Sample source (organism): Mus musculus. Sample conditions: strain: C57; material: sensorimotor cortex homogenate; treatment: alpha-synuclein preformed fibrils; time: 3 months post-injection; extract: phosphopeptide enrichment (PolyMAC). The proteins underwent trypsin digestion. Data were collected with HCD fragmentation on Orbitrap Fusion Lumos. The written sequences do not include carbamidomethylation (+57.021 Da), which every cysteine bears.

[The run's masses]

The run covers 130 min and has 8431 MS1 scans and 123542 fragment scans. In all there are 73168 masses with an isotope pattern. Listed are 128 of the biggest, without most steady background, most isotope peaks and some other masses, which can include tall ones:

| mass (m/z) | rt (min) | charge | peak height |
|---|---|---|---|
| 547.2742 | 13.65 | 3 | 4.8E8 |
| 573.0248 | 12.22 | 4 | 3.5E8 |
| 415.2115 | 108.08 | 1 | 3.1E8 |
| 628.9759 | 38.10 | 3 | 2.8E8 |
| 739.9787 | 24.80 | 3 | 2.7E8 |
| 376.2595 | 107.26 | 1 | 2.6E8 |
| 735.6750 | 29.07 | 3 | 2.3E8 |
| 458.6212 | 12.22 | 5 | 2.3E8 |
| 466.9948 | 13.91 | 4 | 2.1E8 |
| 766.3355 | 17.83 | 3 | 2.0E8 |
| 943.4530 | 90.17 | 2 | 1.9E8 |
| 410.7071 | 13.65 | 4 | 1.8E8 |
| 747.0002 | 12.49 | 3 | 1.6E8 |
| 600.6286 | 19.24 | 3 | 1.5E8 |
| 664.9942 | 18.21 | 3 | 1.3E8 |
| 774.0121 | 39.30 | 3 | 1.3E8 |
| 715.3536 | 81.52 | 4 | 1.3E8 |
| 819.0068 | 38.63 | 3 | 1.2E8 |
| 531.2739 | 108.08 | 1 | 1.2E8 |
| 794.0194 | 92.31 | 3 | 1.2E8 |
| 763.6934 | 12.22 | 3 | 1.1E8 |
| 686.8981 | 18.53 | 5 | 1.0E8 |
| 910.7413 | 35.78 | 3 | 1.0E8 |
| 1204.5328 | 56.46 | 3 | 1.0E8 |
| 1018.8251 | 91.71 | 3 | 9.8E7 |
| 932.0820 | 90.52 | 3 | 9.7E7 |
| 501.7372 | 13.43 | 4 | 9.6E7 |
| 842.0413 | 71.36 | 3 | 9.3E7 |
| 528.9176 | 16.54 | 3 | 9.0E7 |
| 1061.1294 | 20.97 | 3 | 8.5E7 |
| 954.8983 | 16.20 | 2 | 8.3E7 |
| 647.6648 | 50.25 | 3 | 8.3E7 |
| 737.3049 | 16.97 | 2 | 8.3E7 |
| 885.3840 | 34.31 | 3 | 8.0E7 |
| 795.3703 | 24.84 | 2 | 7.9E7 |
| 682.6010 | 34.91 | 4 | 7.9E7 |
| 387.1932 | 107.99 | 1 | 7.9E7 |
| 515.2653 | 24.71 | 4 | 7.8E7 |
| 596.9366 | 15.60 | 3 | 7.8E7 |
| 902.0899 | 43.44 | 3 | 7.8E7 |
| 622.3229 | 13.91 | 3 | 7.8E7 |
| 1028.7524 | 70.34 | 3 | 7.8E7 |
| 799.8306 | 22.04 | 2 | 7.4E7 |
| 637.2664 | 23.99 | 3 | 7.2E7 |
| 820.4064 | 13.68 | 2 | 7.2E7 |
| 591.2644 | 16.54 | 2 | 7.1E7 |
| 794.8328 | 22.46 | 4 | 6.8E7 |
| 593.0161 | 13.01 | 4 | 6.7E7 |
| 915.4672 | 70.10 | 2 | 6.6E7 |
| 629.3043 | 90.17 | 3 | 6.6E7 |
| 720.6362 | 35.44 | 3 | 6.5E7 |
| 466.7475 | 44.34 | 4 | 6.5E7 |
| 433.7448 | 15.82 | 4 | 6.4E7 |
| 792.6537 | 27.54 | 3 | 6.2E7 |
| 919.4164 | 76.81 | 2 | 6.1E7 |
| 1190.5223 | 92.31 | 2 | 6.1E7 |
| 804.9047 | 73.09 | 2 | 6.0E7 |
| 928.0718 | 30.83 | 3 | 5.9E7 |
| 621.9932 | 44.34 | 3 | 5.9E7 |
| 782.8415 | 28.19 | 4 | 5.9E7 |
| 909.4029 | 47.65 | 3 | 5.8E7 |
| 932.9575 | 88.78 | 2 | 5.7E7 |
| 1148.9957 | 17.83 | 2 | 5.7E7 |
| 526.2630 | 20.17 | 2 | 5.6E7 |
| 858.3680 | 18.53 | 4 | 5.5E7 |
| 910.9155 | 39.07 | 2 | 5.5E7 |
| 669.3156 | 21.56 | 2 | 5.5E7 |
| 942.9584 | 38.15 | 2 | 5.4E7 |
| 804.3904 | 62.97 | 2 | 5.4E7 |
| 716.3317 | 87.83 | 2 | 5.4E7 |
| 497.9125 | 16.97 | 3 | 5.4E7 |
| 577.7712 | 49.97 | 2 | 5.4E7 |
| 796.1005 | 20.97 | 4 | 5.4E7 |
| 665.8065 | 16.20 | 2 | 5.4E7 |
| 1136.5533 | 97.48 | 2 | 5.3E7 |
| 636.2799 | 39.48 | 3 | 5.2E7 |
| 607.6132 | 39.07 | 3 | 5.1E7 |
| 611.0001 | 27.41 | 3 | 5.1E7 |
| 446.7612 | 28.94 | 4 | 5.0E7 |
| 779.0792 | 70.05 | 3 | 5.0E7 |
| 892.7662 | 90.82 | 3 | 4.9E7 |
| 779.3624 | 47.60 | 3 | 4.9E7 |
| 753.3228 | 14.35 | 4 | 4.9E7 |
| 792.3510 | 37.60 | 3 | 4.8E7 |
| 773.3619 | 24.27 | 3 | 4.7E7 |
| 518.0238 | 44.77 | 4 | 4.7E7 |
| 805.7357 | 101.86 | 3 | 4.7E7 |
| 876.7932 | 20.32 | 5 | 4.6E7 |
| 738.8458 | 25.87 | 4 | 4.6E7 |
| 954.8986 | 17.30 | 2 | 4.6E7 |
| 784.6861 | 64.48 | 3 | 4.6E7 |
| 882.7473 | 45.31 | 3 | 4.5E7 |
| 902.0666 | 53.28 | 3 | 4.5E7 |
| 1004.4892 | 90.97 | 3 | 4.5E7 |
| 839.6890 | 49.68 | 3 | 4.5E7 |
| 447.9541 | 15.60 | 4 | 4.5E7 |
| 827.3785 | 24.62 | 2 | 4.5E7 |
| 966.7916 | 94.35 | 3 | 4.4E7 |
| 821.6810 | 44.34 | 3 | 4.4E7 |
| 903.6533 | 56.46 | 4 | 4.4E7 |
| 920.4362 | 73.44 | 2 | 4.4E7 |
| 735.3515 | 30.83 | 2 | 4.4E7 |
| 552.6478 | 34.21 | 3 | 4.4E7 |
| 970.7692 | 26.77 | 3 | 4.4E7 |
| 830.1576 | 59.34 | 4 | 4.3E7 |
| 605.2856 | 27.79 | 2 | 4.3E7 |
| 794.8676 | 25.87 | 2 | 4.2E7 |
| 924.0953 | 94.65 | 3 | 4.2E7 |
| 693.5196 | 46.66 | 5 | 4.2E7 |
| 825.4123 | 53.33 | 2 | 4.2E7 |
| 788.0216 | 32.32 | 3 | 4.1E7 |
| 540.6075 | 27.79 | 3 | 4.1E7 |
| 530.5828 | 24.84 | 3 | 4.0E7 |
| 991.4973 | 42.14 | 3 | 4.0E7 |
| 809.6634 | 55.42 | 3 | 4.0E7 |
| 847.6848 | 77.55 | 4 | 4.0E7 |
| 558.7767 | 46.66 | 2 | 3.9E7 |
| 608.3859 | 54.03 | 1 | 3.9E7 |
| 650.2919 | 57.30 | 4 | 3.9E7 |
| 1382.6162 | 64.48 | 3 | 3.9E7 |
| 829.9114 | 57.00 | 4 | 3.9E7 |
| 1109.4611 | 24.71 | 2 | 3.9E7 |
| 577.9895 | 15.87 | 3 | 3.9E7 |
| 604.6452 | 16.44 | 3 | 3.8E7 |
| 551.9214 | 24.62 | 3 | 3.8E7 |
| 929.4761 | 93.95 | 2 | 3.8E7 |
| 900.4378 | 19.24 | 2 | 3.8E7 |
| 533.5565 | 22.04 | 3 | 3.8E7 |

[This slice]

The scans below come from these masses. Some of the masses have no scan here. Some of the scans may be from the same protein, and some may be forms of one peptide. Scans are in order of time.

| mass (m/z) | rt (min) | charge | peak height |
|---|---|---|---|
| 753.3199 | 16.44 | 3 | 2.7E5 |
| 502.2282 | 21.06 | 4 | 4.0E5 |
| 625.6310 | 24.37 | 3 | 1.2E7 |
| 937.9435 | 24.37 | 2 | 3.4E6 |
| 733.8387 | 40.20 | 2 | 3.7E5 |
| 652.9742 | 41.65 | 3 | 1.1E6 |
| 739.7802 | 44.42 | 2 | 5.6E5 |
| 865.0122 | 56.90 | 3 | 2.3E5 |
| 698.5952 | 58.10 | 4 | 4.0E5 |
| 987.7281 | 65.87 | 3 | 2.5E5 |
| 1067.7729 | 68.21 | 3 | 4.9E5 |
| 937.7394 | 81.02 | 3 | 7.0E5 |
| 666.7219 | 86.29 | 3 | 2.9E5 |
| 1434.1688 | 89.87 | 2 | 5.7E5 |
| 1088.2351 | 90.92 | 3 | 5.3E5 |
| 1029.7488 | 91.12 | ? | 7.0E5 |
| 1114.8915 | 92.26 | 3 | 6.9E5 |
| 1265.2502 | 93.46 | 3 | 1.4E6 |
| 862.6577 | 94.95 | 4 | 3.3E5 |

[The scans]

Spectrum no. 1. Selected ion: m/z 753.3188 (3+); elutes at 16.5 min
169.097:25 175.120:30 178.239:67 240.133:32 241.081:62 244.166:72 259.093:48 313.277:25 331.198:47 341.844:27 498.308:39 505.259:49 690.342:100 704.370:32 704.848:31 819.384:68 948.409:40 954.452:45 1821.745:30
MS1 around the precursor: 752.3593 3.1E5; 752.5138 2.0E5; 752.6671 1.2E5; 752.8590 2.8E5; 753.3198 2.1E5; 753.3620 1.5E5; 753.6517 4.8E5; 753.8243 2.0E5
Leading candidate: KAQAVS(+79.97)EEEEEEEGQSSSPK
Est. probability: 90%
Protein: ATP-dependent RNA helicase DDX24 (Ddx24, Q9ESV0)
Identified fragments: 241.081 internal EE-H2O; 244.166 y2; 259.093 internal EE; 331.198 y3; 498.308 b5; 505.259 y5; 690.342 y7; 819.384 y8; 954.452 b9-H3PO4

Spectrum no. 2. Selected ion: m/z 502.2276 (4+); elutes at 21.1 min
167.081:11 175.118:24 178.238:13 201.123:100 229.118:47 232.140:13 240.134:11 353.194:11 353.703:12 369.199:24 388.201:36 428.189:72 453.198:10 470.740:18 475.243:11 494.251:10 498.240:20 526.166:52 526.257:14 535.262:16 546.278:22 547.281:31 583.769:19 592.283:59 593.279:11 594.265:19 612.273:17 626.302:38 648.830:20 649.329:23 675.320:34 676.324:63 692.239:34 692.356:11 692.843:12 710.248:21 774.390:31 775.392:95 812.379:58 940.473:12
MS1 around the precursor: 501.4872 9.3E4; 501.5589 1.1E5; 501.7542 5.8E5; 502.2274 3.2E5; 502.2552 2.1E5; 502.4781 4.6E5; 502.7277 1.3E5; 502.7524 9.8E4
Leading candidate: RS(+79.97)SDPSLNEKWQEHGR
Est. probability: 65%
Next best: RSS(+79.97)DPSLNEKWQEHGR 30%
Protein: Phosphatidylinositol-3,5-bisphosphate 3-phosphatase MTMR3 (Mtmr3, Q8K296)
Identified fragments, assuming the first: 175.118 y1; 201.123 internal SL; 232.140 y2; 369.199 y3; 428.189 b4-H3PO4; 470.740 y7++; 494.251 y12+++; 498.240 y4; 526.166 b4; 526.257 y8-H2O++; 535.262 y8++; 583.769 y9-NH3++; 592.283 y9++; 612.273 b6-H3PO4; 626.302 y5; 648.830 y10++; 649.329 y10++ isotope; 692.239 b6-H2O; 710.248 b6; 812.379 y6; 940.473 y7
Likely co-fragmented peptide: DIVEAHYR, charge 2, m/z 501.75; its peaks: 229.118 b2; 475.243 y3; 546.278 y4; 675.320 y5; 774.390 y6

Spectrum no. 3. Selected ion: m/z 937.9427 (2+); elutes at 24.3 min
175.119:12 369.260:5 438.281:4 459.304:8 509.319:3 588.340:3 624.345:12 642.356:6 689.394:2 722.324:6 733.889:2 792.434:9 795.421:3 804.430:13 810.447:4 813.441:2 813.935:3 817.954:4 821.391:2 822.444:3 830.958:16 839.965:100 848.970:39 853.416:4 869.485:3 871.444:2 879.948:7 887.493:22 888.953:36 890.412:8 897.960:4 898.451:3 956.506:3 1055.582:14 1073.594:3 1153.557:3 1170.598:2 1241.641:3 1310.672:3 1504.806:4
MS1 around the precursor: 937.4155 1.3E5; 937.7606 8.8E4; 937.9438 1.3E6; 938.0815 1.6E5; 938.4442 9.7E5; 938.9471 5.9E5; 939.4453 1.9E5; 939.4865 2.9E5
Leading candidate: VIRS(+79.97)ADVS(+79.97)PTTEGVKR
Est. probability: 95%
Protein: Tripartite motif-containing protein 2 (Trim2, Q9ESN6)
Identified fragments: 175.119 y1; 369.260 b3; 438.281 b4-H3PO4; 459.304 y4; 509.319 b5-H3PO4; 588.340 y5; 624.345 b6-H3PO4; 689.394 y6; 722.324 b6; 821.391 b7; 869.485 y8-H2O; 887.493 y8; 888.953 prec-H3PO4++; 890.412 b8-H3PO4; 956.506 y9-H3PO4; 1055.582 y10-H3PO4; 1153.557 y10; 1241.641 y12-H3PO4

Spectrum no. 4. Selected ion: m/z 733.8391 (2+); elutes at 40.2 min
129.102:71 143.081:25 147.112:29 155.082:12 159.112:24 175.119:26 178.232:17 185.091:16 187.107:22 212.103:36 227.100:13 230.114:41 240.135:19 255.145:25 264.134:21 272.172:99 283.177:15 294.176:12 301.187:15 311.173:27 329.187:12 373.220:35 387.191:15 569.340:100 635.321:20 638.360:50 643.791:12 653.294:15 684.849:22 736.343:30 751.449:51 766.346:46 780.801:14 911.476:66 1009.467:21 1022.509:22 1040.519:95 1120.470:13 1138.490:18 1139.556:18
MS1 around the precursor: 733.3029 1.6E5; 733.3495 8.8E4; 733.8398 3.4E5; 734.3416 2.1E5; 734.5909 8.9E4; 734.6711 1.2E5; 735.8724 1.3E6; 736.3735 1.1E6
Leading candidate: AASVECIS(+79.97)PVTPR
Est. probability: 99%
Protein: SHC-transforming protein 3 (Shc3, Q61120)
Identified fragments: 143.081 b2; 159.112 internal SV-CO; 175.119 y1; 187.107 internal SV; 212.103 b3-H2O; 230.114 b3; 255.145 y2-NH3; 272.172 y2; 301.187 a4; 311.173 b4-H2O; 329.187 b4; 373.220 y3; 569.340 y5; 638.360 y6-H3PO4; 684.849 prec-H3PO4++; 736.343 y6; 751.449 y7-H3PO4; 911.476 y8-H3PO4; 1009.467 y8; 1040.519 y9-H3PO4; 1120.470 y9-H2O; 1138.490 y9

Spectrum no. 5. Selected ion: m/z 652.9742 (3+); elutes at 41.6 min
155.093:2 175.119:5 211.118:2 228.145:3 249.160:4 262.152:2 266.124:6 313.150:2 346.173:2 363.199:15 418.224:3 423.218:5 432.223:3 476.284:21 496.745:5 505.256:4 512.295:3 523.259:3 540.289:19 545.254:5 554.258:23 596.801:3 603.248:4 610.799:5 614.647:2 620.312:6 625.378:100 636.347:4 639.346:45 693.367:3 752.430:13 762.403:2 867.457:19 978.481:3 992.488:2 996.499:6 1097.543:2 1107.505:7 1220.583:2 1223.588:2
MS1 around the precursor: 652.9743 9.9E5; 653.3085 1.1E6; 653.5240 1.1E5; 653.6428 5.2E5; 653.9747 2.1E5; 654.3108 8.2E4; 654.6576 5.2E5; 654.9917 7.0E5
Leading candidate: FKSYLLS(+79.97)MGIANPVT(+79.97)R
Est. probability: 90%
Protein: Vacuolar protein-sorting-associated protein 36 (Vps36, Q91XD6)
Identified fragments: 175.119 y1; 346.173 b3-NH3; 363.199 b3; 505.256 b9-H3PO4++; 545.254 b9-H2O++; 554.258 b9++; 603.248 y10++; 610.799 b10++; 620.312 prec-H3PO4+++; 639.346 b5; 752.430 b6; 1107.505 b9; 1220.583 b10

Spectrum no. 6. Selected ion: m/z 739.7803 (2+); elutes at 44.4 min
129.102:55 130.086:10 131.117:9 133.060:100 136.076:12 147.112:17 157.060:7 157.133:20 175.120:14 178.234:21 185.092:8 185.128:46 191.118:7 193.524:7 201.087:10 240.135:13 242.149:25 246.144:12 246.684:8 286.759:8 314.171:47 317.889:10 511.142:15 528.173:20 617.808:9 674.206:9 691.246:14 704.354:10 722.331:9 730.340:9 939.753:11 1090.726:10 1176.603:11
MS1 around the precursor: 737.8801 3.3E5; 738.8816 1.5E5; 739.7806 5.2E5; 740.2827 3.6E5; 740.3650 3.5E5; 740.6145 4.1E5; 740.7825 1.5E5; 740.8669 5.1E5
Leading candidate: LAEMYGGNDS(+79.97)DLN
Est. probability: 90%
Next best: LAEMY(+79.97)GGNDSDLN 5%
Protein: Cadherin 9 (Cdh9, F8WHU6)
Identified fragments, assuming the first: 133.060 y1; 136.076 imm Y; 157.133 a2; 185.128 b2; 201.087 internal AE; 246.144 y2; 314.171 b3; 511.142 y4-NH3; 528.173 y4

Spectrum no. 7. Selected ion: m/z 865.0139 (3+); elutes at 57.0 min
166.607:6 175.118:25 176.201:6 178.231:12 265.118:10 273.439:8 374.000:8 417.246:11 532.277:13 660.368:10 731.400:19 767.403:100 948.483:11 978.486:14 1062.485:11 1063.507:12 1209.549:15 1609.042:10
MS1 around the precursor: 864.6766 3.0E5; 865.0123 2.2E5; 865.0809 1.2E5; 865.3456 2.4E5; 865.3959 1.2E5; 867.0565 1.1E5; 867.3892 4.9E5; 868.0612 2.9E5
Leading candidate: YEDNKGSNDS(+79.97)IFDS(+79.97)EAKDLER picked at isotope +1
Est. probability: 25%
Next best: YEDNKGS(+79.97)NDSIFDS(+79.97)EAKDLER picked at isotope +1 25%; YEDNKGS(+79.97)NDS(+79.97)IFDSEAKDLER picked at isotope +1 20%; Y(+79.97)EDNKGSNDSIFDS(+79.97)EAKDLER picked at isotope +1 10%
Protein: Cytoplasmic phosphatidylinositol transfer protein 1 (Pitpnc1, Q8K4R4), if the peptide is right
Identified fragments, assuming the first: 175.118 y1; 265.118 a2; 417.246 y3; 532.277 y4; 660.368 y5; 731.400 y6

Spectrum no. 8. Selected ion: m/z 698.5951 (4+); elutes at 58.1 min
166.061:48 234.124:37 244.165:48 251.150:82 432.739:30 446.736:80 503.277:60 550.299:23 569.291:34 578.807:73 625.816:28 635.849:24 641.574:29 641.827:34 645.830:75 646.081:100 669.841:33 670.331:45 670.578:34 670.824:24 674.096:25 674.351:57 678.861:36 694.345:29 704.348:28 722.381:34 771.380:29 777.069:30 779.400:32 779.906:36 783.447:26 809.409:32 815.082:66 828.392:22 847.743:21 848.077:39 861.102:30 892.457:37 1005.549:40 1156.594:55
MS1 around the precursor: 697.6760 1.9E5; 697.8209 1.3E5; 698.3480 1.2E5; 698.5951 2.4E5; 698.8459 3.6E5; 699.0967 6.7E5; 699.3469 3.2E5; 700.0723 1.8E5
Leading candidate: IHDLREQLMNSSLGSGTASLRS(+79.97)NPK
Est. probability: 55%
Next best: IHDLREQLMNSSLGSGTAS(+79.97)LRSNPK 35%; IHDLREQLMNSSLGS(+79.97)GTASLRSNPK 5%
Protein: Disks large homolog 4 (Dlg4, Q62108)
Identified fragments, assuming the first: 244.165 y2; 251.150 b2; 446.736 b7++; 503.277 b8++; 550.299 y11-H3PO4++; 578.807 y12-H3PO4++; 625.816 b10++; 674.096 prec-H3PO4++++; 674.351 prec-H3PO4++++ isotope; 678.861 y14-H3PO4++; 694.345 prec-NH3++++; 704.348 b20+++; 722.381 y15-H3PO4++; 779.400 y16-H3PO4++; 779.906 y16-H3PO4++ isotope; 783.447 y7-H3PO4; 809.409 y22+++; 828.392 y16++; 847.743 y23+++; 848.077 y23+++ isotope; 892.457 b7; 1005.549 b8; 1156.594 y12-H3PO4

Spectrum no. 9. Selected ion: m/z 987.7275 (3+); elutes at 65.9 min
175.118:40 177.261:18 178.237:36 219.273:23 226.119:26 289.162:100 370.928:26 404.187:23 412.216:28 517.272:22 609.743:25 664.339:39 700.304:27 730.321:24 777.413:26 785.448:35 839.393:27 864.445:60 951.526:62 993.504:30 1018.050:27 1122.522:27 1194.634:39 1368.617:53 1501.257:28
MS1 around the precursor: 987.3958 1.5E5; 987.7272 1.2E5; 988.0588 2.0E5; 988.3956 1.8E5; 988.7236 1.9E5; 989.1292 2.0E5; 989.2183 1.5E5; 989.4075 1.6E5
Leading candidate: DNS(+79.97)S(+79.97)IDKEDNQSVCSQESLFLDNR picked at isotope +1
Est. probability: 30%
Next best: DNSS(+79.97)IDKEDNQS(+79.97)VCSQESLFLDNR picked at isotope +1 25%; DNS(+79.97)SIDKEDNQS(+79.97)VCSQESLFLDNR picked at isotope +1 20%
Protein: Isoform 4 of cAMP-regulated phosphoprotein 21 (Arpp21, Q9DCB4-4), if the peptide is right
Identified fragments, assuming the first: 175.118 y1; 289.162 y2; 404.187 y3; 517.272 y4; 664.339 y5; 864.445 y7; 993.504 y8; 1368.617 y11

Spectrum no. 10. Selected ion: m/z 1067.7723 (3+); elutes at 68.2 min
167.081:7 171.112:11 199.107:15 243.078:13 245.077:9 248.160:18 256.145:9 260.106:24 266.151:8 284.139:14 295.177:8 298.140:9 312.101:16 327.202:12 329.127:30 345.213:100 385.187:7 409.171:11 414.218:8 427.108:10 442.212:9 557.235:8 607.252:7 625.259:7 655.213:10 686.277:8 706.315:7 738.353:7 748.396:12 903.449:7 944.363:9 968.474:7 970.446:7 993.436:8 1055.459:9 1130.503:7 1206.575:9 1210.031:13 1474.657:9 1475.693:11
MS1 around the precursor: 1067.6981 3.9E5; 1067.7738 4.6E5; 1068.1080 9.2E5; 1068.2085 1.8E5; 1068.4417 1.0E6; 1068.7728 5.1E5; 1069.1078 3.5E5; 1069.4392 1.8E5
Leading candidate: MQS(+79.97)LDEPWTEEEGDGPDHPYYNSVPTK
Est. probability: 85%
Protein: SHC-transforming protein 3 (Shc3, Q61120)
Identified fragments: 171.112 internal PT-CO; 199.107 internal PT; 243.078 b2-NH3; 245.077 internal DE; 248.160 y2; 256.145 internal PW-CO; 260.106 b2; 284.139 internal PW; 327.202 y3-H2O; 329.127 b3-H3PO4; 345.213 y3; 385.187 internal PWT; 427.108 b3; 442.212 b4-H3PO4; 557.235 b5-H3PO4; 625.259 internal PYYNS; 655.213 b5; 686.277 b6-H3PO4

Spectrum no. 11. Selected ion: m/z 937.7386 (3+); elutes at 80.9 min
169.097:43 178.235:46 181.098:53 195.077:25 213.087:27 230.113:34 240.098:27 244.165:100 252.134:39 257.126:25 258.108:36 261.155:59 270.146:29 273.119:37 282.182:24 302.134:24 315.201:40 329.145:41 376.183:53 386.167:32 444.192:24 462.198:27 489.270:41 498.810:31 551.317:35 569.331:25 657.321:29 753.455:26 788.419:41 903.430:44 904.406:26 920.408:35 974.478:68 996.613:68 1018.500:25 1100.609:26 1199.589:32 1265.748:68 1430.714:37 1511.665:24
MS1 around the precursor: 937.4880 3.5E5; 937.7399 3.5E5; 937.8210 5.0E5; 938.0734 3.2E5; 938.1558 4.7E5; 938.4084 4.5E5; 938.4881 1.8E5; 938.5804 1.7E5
Leading candidate: TGNAYLTAELST(+79.97)PDGS(+79.97)VADGEILDNK
Est. probability: 45%
Next best: TGNAYLTAELS(+79.97)TPDGS(+79.97)VADGEILDNK 25%; TGNAYLTAELS(+79.97)T(+79.97)PDGSVADGEILDNK 10%
Protein: Tripartite motif-containing protein 2 (Trim2, Q9ESN6), if the peptide is right
Identified fragments, assuming the first: 261.155 y2; 273.119 b3; 302.134 internal TAE; 376.183 y3; 489.270 y4; 788.419 y7; 903.430 y8; 904.406 b9-NH3; 974.478 y9; 1199.589 y12-H3PO4

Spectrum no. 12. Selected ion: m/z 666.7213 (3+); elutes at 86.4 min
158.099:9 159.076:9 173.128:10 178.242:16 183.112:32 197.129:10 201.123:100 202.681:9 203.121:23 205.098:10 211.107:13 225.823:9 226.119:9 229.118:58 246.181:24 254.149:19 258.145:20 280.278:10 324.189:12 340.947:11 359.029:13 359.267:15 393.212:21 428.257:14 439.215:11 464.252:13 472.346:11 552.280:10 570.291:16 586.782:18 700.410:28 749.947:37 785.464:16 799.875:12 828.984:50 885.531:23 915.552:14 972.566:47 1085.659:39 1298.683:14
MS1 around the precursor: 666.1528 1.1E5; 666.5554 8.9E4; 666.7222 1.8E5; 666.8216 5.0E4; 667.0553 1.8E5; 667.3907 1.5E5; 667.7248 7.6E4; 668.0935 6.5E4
Leading candidate: EVISAVADKLGSGEGLIIVK
Est. probability: 99%
Protein: Rap guanine nucleotide exchange factor 4 (Rapgef4, Q9EQZ6)
Identified fragments: 159.076 internal SA; 201.123 a2; 211.107 b2-H2O; 229.118 b2; 246.181 y2; 258.145 internal SAV; 324.189 b3-H2O; 359.267 y3; 472.346 y4; 700.410 y14++; 749.947 y15++; 785.464 y16++; 828.984 y17++; 885.531 y18++; 915.552 y9; 972.566 y10; 1085.659 y11

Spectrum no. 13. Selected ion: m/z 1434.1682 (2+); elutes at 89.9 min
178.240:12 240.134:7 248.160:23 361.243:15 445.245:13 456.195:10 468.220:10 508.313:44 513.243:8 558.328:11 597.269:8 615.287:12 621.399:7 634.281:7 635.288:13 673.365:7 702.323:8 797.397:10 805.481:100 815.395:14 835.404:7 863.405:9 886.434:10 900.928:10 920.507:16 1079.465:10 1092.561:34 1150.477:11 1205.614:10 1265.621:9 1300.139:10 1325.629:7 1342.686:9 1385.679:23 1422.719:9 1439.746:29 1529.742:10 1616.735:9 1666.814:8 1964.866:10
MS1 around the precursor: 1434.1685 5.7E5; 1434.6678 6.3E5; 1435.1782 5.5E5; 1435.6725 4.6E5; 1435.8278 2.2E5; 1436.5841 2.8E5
Leading candidate: GNS(+79.97)GLGFSIAGGTDNPHIGDDPSIFITK
Est. probability: 40%
Next best: GNSGLGFS(+79.97)IAGGTDNPHIGDDPSIFITK 35%; GNSGLGFSIAGGT(+79.97)DNPHIGDDPSIFITK 20%
Protein: Disks large homolog 4 (Dlg4, Q62108)
Identified fragments, assuming the first: 248.160 y2; 361.243 y3; 445.245 internal PSIF; 468.220 b6-H3PO4; 508.313 y4; 558.328 internal PSIFI; 615.287 b7-H3PO4; 621.399 y5; 702.323 b8-H3PO4; 805.481 y7; 815.395 b9-H3PO4; 886.434 b10-H3PO4; 920.507 y8; 1092.561 y10; 1342.686 y12; 1422.719 y13-NH3; 1439.746 y13; 1964.866 b21-H3PO4

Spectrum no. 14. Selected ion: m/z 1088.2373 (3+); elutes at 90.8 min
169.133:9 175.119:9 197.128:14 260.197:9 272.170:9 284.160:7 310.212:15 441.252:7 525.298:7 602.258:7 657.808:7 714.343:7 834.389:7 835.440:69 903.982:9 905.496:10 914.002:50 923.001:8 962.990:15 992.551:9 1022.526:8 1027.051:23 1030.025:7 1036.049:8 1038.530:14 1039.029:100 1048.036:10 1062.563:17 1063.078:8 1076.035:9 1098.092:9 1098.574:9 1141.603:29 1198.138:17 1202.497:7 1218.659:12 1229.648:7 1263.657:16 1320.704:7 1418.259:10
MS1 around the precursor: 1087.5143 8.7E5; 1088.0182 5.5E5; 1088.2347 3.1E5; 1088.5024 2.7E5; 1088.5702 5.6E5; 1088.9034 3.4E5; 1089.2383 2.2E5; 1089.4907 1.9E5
Leading candidate: GALSPVLMLSAAPEPPPRPPPALS(+79.97)PPGPGSAPR picked at isotope +1
Est. probability: 90%
Protein: Tetratricopeptide repeat protein 9B (Ttc9b, Q9D6E4)
Identified fragments: 169.133 internal PV-CO; 175.119 y1; 197.128 internal PV; 272.170 y2; 284.160 internal SPV; 310.212 internal PVL; 441.252 internal PVLM; 525.298 b6; 835.440 y9; 914.002 y19-H3PO4++; 962.990 y19++; 1027.051 y21-H3PO4++; 1062.563 y22-H3PO4++; 1076.035 y21++; 1098.092 y23-H3PO4++; 1141.603 y24-H3PO4++; 1198.138 y25-H3PO4++; 1263.657 y26-H3PO4++; 1418.259 y29-H3PO4++

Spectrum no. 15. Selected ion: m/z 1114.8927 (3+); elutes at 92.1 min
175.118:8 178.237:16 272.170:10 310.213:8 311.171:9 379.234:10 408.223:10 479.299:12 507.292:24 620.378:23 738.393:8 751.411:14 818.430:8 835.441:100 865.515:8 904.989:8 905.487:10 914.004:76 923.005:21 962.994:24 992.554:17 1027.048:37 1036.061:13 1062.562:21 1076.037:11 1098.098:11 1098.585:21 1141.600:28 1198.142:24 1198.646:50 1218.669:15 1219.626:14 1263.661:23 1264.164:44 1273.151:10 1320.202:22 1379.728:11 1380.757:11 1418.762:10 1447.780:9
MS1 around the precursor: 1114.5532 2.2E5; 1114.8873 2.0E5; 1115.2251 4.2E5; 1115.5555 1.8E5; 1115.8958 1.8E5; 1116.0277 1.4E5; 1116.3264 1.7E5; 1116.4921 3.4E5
Leading candidate: GALS(+79.97)PVLMLSAAPEPPPRPPPALS(+79.97)PPGPGSAPR picked at isotope +1
Est. probability: 90%
Protein: Tetratricopeptide repeat protein 9B (Ttc9b, Q9D6E4)
Identified fragments: 175.118 y1; 272.170 y2; 310.213 internal PVL; 311.171 b4-H3PO4; 379.234 internal PPAL; 408.223 b5-H3PO4; 507.292 b6-H3PO4; 620.378 b7-H3PO4; 738.393 y8; 751.411 b8-H3PO4; 835.441 y9; 914.004 y19-H3PO4++; 962.994 y19++; 1027.048 y21-H3PO4++; 1062.562 y22-H3PO4++; 1076.037 y21++; 1098.098 y23-H3PO4++; 1141.600 y24-H3PO4++; 1198.142 y25-H3PO4++; 1198.646 y25-H3PO4++ isotope; 1263.661 y26-H3PO4++; 1264.164 y26-H3PO4++ isotope; 1320.202 y27-H3PO4++; 1379.728 y15-H3PO4

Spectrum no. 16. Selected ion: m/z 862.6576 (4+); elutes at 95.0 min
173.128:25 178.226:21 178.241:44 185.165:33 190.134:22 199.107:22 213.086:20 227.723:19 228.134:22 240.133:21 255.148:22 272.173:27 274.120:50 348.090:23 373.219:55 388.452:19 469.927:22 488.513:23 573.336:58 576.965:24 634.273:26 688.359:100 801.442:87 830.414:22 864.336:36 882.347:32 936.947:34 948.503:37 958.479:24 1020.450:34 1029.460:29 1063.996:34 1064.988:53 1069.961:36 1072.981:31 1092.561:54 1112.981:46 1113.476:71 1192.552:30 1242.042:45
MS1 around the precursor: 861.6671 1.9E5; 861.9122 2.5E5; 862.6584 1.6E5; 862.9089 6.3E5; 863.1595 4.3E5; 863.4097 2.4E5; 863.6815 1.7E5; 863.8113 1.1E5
Leading candidate: RGS(+79.97)WDSLPDTSSTDRLDSVSIGSFLDTVTPR
Est. probability: 55%
Next best: RGSWDS(+79.97)LPDTSSTDRLDSVSIGSFLDTVTPR 30%
Protein: Leucine rich adaptor protein 1 (Lurap1, Q9D6I9)
Identified fragments, assuming the first: 199.107 internal TP; 213.086 internal PD; 228.134 y4-NH3++; 255.148 y2-NH3; 272.173 y2; 373.219 y3; 573.336 y5; 688.359 y6; 801.442 y7; 864.336 b7-H2O; 882.347 b7; 948.503 y8; 1029.460 b19-H3PO4++; 1069.961 b19-NH3++; 1072.981 b20-H3PO4++; 1092.561 y10; 1112.981 b20-H2O++; 1113.476 b20-NH3++; 1242.042 b23-NH3++

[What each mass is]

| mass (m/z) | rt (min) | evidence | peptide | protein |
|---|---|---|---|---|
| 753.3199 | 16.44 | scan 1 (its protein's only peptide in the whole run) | KAQAVS(+79.97)EEEEEEEGQSSSPK | Ddx24 (rests on one peptide) |
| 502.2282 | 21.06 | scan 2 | RS(+79.97)SDPSLNEKWQEHGR (site uncertain) | Mtmr3 |
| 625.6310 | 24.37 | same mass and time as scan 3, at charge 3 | VIRS(+79.97)ADVS(+79.97)PTTEGVKR | Trim2 |
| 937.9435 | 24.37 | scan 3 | VIRS(+79.97)ADVS(+79.97)PTTEGVKR | Trim2 |
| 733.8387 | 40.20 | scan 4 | AASVECIS(+79.97)PVTPR | Shc3 |
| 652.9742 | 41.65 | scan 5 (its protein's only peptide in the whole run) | FKSYLLS(+79.97)MGIANPVT(+79.97)R | Vps36 (rests on one peptide) |
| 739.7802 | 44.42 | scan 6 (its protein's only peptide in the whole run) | LAEMYGGNDS(+79.97)DLN (site uncertain) | Cdh9 (rests on one peptide) |
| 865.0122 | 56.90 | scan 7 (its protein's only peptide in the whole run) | YEDNKGSNDS(+79.97)IFDS(+79.97)EAKDLER picked at isotope +1 (only a guess) | Pitpnc1, if the peptide is right (rests on one peptide) |
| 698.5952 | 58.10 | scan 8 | IHDLREQLMNSSLGSGTASLRS(+79.97)NPK (site uncertain) | Dlg4 |
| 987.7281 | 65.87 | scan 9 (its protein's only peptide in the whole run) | DNS(+79.97)S(+79.97)IDKEDNQSVCSQESLFLDNR picked at isotope +1 (only a guess) | Arpp21, if the peptide is right (rests on one peptide) |
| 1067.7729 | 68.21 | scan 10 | MQS(+79.97)LDEPWTEEEGDGPDHPYYNSVPTK | Shc3 |
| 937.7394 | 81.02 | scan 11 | TGNAYLTAELST(+79.97)PDGS(+79.97)VADGEILDNK (only a guess) | Trim2, if the peptide is right |
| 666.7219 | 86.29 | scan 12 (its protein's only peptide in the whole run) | EVISAVADKLGSGEGLIIVK | Rapgef4 (rests on one peptide) |
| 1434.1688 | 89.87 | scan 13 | GNS(+79.97)GLGFSIAGGTDNPHIGDDPSIFITK (site uncertain) | Dlg4 |
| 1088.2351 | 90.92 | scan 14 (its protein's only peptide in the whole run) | GALSPVLMLSAAPEPPPRPPPALS(+79.97)PPGPGSAPR picked at isotope +1 | Ttc9b (rests on one peptide) |
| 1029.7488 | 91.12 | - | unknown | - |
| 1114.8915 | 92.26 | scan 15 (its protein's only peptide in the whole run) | GALS(+79.97)PVLMLSAAPEPPPRPPPALS(+79.97)PPGPGSAPR picked at isotope +1 | Ttc9b (rests on one peptide) |
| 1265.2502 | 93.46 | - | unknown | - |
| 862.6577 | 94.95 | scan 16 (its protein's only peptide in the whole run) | RGS(+79.97)WDSLPDTSSTDRLDSVSIGSFLDTVTPR (site uncertain) | Lurap1 (rests on one peptide) |

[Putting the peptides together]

- Scans 4 and 10: 2 peptides of SHC-transforming protein 3 (Shc3, Q61120). These scans cover residues 202-228 and 352-364 of its 474 residues.
- Scans 8 and 13: 2 peptides of Disks large homolog 4 (Dlg4, Q62108). These scans cover residues 71-98 and 404-428 of its 724 residues.